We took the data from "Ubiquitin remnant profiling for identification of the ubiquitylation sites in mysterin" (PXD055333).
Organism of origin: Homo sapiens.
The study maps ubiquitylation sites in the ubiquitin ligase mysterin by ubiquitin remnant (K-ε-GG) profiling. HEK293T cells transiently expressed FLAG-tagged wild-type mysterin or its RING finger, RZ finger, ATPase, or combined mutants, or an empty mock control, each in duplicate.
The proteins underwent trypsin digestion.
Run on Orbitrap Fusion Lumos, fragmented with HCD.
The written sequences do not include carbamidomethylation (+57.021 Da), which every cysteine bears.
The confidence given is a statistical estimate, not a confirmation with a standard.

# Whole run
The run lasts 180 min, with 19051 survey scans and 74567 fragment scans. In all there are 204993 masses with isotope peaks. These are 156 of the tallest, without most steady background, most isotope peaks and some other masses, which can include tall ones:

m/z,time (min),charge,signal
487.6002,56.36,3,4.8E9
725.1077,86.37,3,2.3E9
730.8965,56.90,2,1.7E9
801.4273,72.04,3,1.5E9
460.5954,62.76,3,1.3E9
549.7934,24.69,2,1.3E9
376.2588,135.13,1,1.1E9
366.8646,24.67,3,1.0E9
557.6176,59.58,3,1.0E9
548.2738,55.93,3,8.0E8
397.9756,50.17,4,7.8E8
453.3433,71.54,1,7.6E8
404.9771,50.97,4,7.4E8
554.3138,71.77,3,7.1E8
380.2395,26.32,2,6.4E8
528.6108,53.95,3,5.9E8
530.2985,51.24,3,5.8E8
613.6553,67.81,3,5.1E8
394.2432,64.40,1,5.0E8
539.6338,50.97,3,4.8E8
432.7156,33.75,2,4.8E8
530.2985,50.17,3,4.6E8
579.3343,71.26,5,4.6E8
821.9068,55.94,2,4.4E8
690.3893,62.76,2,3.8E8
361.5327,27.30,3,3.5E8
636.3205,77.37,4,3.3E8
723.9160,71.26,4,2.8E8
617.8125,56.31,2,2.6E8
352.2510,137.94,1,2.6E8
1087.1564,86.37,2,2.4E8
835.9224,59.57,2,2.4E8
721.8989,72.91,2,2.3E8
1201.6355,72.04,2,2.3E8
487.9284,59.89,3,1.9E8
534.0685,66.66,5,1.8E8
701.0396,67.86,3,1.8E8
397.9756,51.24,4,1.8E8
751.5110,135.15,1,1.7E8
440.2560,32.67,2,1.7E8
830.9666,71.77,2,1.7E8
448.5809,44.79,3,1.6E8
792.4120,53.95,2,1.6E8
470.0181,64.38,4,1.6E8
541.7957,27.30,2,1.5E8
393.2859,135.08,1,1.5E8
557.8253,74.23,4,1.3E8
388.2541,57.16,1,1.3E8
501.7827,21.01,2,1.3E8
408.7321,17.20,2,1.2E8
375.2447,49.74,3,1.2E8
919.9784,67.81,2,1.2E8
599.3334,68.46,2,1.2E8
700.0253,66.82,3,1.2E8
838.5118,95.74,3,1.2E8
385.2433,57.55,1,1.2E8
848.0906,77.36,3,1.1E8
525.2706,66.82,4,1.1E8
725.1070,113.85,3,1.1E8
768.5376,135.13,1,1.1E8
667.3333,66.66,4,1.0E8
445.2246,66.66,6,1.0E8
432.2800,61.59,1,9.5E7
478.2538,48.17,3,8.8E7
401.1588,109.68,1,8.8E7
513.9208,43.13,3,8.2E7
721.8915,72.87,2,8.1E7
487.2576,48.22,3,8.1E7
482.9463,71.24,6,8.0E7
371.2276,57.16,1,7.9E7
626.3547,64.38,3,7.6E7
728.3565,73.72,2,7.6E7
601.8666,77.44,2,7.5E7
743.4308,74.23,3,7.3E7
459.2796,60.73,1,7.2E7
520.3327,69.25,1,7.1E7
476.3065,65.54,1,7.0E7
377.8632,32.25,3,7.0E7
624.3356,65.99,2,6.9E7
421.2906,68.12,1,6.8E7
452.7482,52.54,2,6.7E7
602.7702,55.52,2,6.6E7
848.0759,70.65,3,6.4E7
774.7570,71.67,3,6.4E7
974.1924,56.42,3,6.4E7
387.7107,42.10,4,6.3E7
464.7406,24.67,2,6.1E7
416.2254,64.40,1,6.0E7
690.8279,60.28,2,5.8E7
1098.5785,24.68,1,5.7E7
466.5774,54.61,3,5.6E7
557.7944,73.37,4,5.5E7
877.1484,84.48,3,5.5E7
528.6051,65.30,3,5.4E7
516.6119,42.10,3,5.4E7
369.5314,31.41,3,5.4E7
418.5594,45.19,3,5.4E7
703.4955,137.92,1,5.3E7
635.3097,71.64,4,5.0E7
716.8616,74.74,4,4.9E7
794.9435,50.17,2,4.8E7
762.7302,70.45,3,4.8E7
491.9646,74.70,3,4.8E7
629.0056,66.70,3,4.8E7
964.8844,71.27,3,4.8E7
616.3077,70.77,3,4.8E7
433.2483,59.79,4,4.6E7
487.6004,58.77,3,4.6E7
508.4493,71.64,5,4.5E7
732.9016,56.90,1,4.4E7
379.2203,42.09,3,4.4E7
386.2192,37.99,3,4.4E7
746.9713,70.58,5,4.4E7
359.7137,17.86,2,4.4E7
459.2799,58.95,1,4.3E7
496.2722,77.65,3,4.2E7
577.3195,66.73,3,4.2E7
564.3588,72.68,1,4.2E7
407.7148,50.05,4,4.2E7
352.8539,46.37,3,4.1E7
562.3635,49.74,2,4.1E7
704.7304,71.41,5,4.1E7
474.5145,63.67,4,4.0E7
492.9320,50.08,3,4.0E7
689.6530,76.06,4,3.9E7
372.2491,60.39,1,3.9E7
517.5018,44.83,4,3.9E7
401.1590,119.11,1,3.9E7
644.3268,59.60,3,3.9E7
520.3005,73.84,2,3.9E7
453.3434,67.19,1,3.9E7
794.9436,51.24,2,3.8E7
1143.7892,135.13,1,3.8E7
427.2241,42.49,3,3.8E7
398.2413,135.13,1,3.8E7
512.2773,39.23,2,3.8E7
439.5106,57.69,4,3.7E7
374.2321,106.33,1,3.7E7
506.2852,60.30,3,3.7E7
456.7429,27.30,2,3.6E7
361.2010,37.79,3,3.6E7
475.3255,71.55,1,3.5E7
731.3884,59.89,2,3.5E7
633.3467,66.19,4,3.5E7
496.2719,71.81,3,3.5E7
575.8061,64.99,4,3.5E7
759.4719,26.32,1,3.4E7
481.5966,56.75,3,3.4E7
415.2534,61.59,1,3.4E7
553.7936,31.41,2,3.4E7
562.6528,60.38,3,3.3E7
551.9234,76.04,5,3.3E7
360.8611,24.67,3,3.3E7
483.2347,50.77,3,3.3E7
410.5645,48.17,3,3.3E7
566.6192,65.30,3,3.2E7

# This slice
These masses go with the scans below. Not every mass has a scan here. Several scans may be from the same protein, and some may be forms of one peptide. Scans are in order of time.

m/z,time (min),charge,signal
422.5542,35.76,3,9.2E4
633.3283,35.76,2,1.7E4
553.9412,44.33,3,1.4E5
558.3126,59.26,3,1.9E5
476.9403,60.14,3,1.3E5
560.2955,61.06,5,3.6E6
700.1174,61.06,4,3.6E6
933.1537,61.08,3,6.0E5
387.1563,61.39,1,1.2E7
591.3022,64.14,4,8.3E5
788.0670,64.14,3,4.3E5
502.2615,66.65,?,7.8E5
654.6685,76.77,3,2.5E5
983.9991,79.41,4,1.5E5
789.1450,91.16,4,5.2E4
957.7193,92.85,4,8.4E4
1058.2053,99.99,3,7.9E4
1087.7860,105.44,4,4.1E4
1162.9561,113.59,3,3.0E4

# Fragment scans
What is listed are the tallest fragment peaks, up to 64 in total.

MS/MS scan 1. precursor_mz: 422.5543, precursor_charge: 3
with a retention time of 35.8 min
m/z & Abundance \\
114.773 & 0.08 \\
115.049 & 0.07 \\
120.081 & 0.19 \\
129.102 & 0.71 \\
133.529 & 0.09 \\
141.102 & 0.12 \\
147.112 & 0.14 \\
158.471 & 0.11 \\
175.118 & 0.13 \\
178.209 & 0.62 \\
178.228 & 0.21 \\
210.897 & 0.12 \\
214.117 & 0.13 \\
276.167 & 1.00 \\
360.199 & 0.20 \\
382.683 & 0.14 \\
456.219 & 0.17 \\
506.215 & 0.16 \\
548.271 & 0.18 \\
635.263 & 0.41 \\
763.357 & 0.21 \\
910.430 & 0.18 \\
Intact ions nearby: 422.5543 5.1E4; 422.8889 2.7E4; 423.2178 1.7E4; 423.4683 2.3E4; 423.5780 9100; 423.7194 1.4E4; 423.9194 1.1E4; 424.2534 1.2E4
Ranked matches:
1. LK[GG]FKEDDTR, probability 98%
Source protein: Cytoplasmic dynein 2 heavy chain 1 (DYNC2H1, Q8NCM8)
Explained peaks: 120.081 [imm(F)]; 175.118 [y1]; 276.167 [y2]; 506.215 [y4]; 635.263 [y5]; 763.357 [y6]; 910.430 [y7]

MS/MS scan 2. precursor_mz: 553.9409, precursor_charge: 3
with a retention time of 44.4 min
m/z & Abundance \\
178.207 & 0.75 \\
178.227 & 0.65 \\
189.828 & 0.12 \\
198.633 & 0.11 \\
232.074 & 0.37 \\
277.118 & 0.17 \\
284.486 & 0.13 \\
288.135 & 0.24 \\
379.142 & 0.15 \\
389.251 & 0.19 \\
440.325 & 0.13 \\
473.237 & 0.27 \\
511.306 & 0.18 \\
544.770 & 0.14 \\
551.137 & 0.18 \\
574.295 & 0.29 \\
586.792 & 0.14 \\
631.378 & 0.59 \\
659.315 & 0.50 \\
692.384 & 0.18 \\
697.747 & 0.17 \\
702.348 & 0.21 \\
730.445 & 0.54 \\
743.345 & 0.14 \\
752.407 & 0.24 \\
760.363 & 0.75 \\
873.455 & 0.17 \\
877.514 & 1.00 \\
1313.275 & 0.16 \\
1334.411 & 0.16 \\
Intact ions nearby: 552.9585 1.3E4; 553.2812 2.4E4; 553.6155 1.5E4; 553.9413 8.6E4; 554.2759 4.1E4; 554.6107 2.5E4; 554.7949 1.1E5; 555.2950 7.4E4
Ranked matches:
1. AGSGGK[GG]SQITWDNPK, probability 90%
Source protein: Cytoplasmic dynein 2 heavy chain 1 (DYNC2H1, Q8NCM8)
Explained peaks: 473.237 [y4]; 544.770 [y9++]; 659.315 [b7]; 743.345 [y6-NH3]; 760.363 [y6]; 873.455 [y7]

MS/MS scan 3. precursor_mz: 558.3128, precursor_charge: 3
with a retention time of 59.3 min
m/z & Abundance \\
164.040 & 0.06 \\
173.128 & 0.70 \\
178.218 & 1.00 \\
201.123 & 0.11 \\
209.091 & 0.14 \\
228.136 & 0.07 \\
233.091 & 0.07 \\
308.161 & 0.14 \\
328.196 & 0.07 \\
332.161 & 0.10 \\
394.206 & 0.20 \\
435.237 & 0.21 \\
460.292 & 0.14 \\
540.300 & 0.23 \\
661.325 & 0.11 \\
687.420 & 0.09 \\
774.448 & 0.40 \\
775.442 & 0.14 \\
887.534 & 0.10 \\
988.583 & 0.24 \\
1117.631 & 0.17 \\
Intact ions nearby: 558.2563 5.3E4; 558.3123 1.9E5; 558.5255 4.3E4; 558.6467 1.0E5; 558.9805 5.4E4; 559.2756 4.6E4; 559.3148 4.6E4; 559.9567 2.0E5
Ranked matches:
1. TVAGGGLETISNLK[GG]AK, probability 90%
Source protein: Cytoplasmic dynein 2 heavy chain 1 (DYNC2H1, Q8NCM8)
Explained peaks: 173.128 [a2]; 201.123 [b2]; 228.136 [int(NL)]; 460.292 [y3]; 687.420 [y5]; 774.448 [y6]; 887.534 [y7]; 988.583 [y8]; 1117.631 [y9]

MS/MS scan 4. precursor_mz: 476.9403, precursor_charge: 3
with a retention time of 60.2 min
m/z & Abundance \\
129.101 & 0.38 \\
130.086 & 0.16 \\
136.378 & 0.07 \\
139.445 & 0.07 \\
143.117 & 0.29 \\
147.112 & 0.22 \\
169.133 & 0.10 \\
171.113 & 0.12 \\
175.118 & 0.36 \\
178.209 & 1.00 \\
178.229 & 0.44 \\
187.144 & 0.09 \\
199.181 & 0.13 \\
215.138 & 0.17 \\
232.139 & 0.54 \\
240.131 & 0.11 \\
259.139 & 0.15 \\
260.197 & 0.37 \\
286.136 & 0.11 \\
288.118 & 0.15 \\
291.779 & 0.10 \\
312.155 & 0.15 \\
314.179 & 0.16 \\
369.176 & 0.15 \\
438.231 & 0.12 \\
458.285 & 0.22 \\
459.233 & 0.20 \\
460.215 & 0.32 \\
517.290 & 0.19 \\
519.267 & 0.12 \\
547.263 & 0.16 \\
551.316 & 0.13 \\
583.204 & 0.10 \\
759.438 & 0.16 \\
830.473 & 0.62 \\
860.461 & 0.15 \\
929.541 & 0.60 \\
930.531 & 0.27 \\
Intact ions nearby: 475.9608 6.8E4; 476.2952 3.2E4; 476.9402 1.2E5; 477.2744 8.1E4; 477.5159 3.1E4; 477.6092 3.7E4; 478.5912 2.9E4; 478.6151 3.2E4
Ranked matches:
1. VADTIVAK[GG]AADLK, probability 99%
Source protein: Cytoplasmic dynein 2 heavy chain 1 (DYNC2H1, Q8NCM8)
Explained peaks: 129.101 [y1-H2O]; 130.086 [y1-NH3]; 143.117 [a2]; 147.112 [y1]; 171.113 [b2]; 260.197 [y2]; 286.136 [b3]; 288.118 [int(ADT)]; 369.176 [b4-H2O]; 517.290 [y5]; 759.438 [y6]; 830.473 [y7]; 929.541 [y8]

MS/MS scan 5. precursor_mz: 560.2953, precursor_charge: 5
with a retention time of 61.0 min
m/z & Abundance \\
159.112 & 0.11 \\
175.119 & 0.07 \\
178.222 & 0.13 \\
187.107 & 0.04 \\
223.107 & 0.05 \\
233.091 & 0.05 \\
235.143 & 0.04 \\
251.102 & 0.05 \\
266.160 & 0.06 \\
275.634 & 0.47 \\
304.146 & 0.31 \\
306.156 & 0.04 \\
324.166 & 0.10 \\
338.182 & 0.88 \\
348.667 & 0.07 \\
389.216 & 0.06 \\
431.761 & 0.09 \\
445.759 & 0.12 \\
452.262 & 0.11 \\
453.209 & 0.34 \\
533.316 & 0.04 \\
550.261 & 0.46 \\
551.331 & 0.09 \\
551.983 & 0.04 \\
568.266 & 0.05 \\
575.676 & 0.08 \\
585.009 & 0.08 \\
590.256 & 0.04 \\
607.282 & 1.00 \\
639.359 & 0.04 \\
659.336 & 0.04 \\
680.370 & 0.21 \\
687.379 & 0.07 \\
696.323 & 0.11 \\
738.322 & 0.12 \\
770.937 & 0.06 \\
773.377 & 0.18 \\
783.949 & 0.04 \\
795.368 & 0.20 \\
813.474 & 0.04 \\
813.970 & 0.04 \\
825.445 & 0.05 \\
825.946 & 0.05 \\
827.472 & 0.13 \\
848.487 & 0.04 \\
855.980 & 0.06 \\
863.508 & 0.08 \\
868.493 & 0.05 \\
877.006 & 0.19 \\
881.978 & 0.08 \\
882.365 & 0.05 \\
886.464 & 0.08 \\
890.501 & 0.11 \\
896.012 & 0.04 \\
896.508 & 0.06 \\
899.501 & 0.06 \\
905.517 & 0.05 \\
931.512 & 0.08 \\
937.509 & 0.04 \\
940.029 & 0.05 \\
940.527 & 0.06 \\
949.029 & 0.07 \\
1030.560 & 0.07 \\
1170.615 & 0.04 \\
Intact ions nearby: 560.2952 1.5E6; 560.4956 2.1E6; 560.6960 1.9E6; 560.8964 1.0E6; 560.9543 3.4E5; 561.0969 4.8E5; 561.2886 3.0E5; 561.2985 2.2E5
Ranked matches:
1. SVHKVEPITK[GG]HIGLVYSGMGPDYR, probability 99%
Source protein: Proteasome subunit alpha type-2 (PSMA2, P25787)
Explained peaks: 159.112 [a2]; 175.119 [y1]; 187.107 [b2]; 223.107 [int(YS-CO)]; 233.091 [int(YS-H2O)]; 251.102 [int(YS)]; 266.160 [int(HK)]; 275.634 [y4++]; 304.146 [y5++]; 306.156 [b3-H2O]; 324.166 [b3]; 338.182 [y2]; 389.216 [b7++]; 445.759 [b8++]; 452.262 [b4]; 453.209 [y3]; 533.316 [b5-H2O]; 550.261 [y4]; 551.331 [b5]; 551.983 [b14+++]; 585.009 [b15+++]; 590.256 [y5-NH3]; 607.282 [y5]; 639.359 [b16+++]; 680.370 [b6]; 687.379 [b18+++]; 738.322 [y6]; 770.937 [b13++]; 827.472 [b14++]; 868.493 [b15-NH3++]; 877.006 [b15++]; 882.365 [y8]; 890.501 [b8]; 1030.560 [b18++]

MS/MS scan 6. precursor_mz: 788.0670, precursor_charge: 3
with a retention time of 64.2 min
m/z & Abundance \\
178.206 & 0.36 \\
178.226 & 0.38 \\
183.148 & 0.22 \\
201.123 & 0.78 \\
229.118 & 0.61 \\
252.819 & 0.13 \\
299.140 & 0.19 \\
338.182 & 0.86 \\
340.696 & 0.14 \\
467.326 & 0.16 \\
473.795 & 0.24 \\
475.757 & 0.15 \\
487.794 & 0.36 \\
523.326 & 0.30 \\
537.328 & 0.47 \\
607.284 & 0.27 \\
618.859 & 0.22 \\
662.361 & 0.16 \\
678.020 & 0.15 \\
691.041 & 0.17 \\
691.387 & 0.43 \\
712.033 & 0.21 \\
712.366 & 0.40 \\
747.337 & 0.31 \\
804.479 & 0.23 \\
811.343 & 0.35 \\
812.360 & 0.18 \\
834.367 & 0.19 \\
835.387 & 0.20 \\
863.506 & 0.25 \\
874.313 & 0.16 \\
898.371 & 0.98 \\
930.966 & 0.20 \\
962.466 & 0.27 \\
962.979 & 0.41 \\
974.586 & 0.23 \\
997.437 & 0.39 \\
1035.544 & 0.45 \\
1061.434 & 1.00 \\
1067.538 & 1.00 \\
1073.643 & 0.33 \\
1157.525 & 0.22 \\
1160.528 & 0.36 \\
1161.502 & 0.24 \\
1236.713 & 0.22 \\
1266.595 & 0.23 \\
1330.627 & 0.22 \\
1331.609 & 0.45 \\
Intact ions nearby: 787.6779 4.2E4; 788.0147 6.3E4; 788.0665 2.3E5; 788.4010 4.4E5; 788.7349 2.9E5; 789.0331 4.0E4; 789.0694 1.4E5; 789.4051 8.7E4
Ranked matches:
1. VEPITK[GG]HIGLVYSGM[Oxidation]GPDYR, probability 90%
Source protein: Proteasome subunit alpha type-2 (PSMA2, P25787)
Explained peaks: 201.123 [a2]; 229.118 [b2]; 338.182 [y2]; 607.284 [y5]; 691.387 [int(PITK[GG]H)]; 712.033 [y18+++]; 712.366 [y18+++ isotope]; 747.337 [y7-CH4SO]; 811.343 [y7]; 898.371 [y8]; 962.466 [y16++]; 997.437 [y9-CH4SO]; 1035.544 [y18-CH4SO++]; 1061.434 [y9]; 1067.538 [y18++]

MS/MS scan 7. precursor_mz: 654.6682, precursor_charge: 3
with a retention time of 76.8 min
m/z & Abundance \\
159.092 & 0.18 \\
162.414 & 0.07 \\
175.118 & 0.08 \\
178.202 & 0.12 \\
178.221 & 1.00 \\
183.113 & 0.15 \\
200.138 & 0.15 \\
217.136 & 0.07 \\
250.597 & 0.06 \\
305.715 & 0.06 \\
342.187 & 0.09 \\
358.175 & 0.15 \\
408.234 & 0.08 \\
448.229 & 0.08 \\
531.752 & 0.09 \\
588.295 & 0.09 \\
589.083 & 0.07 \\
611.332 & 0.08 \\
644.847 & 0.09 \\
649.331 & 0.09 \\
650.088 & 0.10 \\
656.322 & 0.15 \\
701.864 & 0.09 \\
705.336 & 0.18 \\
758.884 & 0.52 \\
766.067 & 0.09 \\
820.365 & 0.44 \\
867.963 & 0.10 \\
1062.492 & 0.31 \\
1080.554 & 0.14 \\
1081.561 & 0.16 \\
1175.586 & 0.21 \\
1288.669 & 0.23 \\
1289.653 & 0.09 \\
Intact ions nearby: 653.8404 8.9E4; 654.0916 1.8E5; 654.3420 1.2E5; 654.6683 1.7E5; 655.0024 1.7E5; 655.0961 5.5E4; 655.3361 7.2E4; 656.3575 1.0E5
Ranked matches:
1. QVFAPMLLK[GG]DQEWSR, probability 99%
Source protein: Cytoplasmic dynein 2 heavy chain 1 (DYNC2H1, Q8NCM8)
Explained peaks: 159.092 [imm(W)]; 175.118 [y1]; 200.138 [a2]; 342.187 [int(PML)]; 358.175 [b3-NH3]; 448.229 [y3]; 531.752 [y7++]; 588.295 [y8++]; 644.847 [y9++]; 656.322 [b6-H2O]; 705.336 [y5]; 758.884 [y11++]; 820.365 [y6]; 1062.492 [y7]; 1175.586 [y8]; 1288.669 [y9]

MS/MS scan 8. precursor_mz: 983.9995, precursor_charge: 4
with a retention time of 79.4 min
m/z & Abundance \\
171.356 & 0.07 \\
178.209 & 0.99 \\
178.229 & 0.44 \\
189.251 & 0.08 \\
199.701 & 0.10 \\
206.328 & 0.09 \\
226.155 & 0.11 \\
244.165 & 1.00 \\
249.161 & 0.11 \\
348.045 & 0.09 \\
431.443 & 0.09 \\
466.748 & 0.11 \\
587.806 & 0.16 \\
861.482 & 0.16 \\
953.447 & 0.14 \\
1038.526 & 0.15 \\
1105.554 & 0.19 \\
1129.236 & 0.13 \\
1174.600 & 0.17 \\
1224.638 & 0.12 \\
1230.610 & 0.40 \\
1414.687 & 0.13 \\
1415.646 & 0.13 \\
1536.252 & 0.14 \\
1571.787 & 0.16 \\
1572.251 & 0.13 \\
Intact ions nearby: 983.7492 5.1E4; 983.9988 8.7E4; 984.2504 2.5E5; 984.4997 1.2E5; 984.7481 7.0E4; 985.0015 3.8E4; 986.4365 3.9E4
Ranked matches:
1. LYSALAK[GG]TLNSSAASQHPEYLVSPDPEHLEPIDPK isolated at M+1, probability 60%
Source protein: Nocturnin (NOCT, Q9UK39), if the peptide is right
Explained peaks: 226.155 [y2-H2O]; 244.165 [y2]; 249.161 [a2]; 587.806 [y10++]; 861.482 [b7]; 1174.600 [y10]; 1536.252 [y28++]

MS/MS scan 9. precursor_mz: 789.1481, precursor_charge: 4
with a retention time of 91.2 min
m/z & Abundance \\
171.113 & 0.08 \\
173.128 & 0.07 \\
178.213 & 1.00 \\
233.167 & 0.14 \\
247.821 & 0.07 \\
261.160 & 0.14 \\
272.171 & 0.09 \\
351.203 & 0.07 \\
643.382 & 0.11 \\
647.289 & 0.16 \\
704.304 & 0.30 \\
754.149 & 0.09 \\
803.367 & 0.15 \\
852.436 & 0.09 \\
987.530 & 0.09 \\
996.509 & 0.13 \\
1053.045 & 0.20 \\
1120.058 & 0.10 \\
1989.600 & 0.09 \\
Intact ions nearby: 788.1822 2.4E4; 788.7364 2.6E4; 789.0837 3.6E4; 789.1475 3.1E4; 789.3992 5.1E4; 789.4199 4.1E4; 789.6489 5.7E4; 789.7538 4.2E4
Ranked matches:
1. GLDYFKPWLSSDTK[GG]QPFILVGPEGCGK, probability 30%
2. GLDYFK[GG]PWLSSDTKQPFILVGPEGCGK, probability 25%
Localization is not certain.
Source protein: Cytoplasmic dynein 2 heavy chain 1 (DYNC2H1, Q8NCM8), if the peptide is right
Explained peaks, assuming the first: 171.113 [b2]; 647.289 [y6]; 704.304 [y7]; 803.367 [y8]

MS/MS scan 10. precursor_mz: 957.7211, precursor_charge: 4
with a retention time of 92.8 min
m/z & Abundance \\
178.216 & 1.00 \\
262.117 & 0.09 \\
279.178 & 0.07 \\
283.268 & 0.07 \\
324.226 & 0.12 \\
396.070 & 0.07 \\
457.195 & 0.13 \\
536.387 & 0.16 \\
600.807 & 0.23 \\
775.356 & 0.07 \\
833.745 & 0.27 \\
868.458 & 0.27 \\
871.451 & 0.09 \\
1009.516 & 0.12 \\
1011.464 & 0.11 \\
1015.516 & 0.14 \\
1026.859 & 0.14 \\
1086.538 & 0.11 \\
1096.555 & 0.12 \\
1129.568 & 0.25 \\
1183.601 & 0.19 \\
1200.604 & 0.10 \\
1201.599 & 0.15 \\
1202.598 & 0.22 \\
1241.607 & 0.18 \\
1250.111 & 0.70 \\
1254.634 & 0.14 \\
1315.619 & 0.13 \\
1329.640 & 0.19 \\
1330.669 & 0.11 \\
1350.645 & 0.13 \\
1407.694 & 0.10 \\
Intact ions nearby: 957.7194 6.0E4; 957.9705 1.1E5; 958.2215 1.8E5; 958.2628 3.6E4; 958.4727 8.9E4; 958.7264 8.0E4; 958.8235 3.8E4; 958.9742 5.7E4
Ranked matches:
1. IPLIVCGDFNAEPTEEVYK[GG]HFASSSLNLNSAYK, probability 85%
Source protein: Nocturnin (NOCT, Q9UK39)
Explained peaks: 262.117 [int(FN)]; 324.226 [b3]; 457.195 [int(EPTE)]; 536.387 [b5]; 833.745 [y21+++]; 868.458 [b8]; 1009.516 [y9]; 1015.516 [b9]; 1086.538 [y18++]; 1096.555 [y10]; 1129.568 [b10]; 1183.601 [y11]; 1200.604 [b11]; 1201.599 [y20++]; 1241.607 [y21-NH3++]; 1250.111 [y21++]; 1254.634 [y12]; 1329.640 [b12]

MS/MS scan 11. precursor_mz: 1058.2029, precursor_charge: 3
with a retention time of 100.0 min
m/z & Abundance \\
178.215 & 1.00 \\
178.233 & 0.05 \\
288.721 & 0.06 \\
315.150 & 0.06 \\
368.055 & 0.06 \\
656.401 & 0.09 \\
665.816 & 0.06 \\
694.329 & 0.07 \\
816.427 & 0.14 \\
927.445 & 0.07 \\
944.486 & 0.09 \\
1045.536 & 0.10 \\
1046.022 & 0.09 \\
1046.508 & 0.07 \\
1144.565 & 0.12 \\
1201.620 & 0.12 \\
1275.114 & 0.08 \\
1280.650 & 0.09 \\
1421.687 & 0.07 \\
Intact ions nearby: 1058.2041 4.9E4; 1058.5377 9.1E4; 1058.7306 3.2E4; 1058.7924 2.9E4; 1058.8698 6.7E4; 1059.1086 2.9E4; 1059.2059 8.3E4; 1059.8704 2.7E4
Ranked matches:
1. VMQWNILAQALGEGK[GG]DNFVQCPVEALK, probability 60%
Source protein: Nocturnin (NOCT, Q9UK39), if the peptide is right
Explained peaks: 656.401 [y6]; 816.427 [y7]; 944.486 [y8]; 1144.565 [y20++]; 1421.687 [b24++]

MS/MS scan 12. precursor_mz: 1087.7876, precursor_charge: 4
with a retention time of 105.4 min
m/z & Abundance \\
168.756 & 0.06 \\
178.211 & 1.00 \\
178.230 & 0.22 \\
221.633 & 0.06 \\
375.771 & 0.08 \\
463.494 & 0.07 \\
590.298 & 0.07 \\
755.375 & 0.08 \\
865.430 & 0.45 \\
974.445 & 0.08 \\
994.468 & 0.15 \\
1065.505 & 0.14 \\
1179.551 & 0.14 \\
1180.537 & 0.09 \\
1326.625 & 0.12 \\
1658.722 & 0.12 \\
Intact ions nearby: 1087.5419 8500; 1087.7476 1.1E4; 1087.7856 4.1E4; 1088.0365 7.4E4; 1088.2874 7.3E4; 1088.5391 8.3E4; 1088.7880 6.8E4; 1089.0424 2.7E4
Ranked matches:
1. SAQGCDLLQNLQNITQGAK[GG]IPLIVCGDFNAEPTEEVYK, probability 60%
Source protein: Nocturnin (NOCT, Q9UK39), if the peptide is right
Explained peaks: 865.430 [y7]; 994.468 [y8]; 1065.505 [y9]; 1179.551 [y10]; 1326.625 [y11]; 1658.722 [y14]

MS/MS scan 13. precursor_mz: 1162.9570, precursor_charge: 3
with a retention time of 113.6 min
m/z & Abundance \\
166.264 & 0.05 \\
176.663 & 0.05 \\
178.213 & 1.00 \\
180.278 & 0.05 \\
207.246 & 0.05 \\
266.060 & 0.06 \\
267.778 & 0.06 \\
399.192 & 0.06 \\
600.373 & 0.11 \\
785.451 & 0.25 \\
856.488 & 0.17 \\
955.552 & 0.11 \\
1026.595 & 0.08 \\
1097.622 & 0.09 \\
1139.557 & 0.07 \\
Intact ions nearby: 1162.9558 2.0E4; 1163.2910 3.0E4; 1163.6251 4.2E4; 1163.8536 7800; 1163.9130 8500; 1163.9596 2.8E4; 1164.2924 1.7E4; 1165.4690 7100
Ranked matches:
1. GYSFSLTTFSPSGKLVQIEYALAAVAGGAPSVGIK, probability 60%
Source protein: Proteasome subunit alpha type-2 (PSMA2, P25787), if the peptide is right
Explained peaks: 600.373 [y6]; 785.451 [y9]; 856.488 [y10]; 955.552 [y11]; 1026.595 [y12]; 1097.622 [y13]

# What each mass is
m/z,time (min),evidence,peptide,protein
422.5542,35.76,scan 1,LK[GG]FKEDDTR,DYNC2H1
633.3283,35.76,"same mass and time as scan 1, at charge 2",LK[GG]FKEDDTR,DYNC2H1
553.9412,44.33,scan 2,AGSGGK[GG]SQITWDNPK,DYNC2H1
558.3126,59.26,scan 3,TVAGGGLETISNLK[GG]AK,DYNC2H1
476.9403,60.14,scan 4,VADTIVAK[GG]AADLK,DYNC2H1
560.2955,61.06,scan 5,SVHKVEPITK[GG]HIGLVYSGMGPDYR,PSMA2
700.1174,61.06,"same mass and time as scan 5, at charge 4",SVHKVEPITK[GG]HIGLVYSGMGPDYR,PSMA2
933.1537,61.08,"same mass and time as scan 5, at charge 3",SVHKVEPITK[GG]HIGLVYSGMGPDYR,PSMA2
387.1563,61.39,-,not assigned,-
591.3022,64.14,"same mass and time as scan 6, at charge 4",VEPITK[GG]HIGLVYSGM[Oxidation]GPDYR,PSMA2
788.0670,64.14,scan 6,VEPITK[GG]HIGLVYSGM[Oxidation]GPDYR,PSMA2
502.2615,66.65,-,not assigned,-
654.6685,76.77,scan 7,QVFAPMLLK[GG]DQEWSR,DYNC2H1
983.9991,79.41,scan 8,LYSALAK[GG]TLNSSAASQHPEYLVSPDPEHLEPIDPK isolated at M+1 (uncertain),"NOCT, if the peptide is right"
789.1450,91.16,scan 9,GLDYFKPWLSSDTK[GG]QPFILVGPEGCGK (only a guess),"DYNC2H1, if the peptide is right"
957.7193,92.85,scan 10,IPLIVCGDFNAEPTEEVYK[GG]HFASSSLNLNSAYK,NOCT
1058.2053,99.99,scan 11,VMQWNILAQALGEGK[GG]DNFVQCPVEALK (uncertain),"NOCT, if the peptide is right"
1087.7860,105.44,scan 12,SAQGCDLLQNLQNITQGAK[GG]IPLIVCGDFNAEPTEEVYK (uncertain),"NOCT, if the peptide is right"
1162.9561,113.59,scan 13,GYSFSLTTFSPSGKLVQIEYALAAVAGGAPSVGIK (uncertain),"PSMA2, if the peptide is right"

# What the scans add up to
- Scans 1, 2, 3, 4 and 7: 5 peptides of Cytoplasmic dynein 2 heavy chain 1 (DYNC2H1, Q8NCM8). These scans cover residues 114-128, 159-167, 655-669, 999-1014 and 1236-1248 of its 4307 residues. Scan 9 may belong here too.
- Scans 5 and 6: 2 peptides of Proteasome subunit alpha type-2 (PSMA2, P25787). These scans cover residues 61-84 of its 234 residues. Scan 13 may belong here too.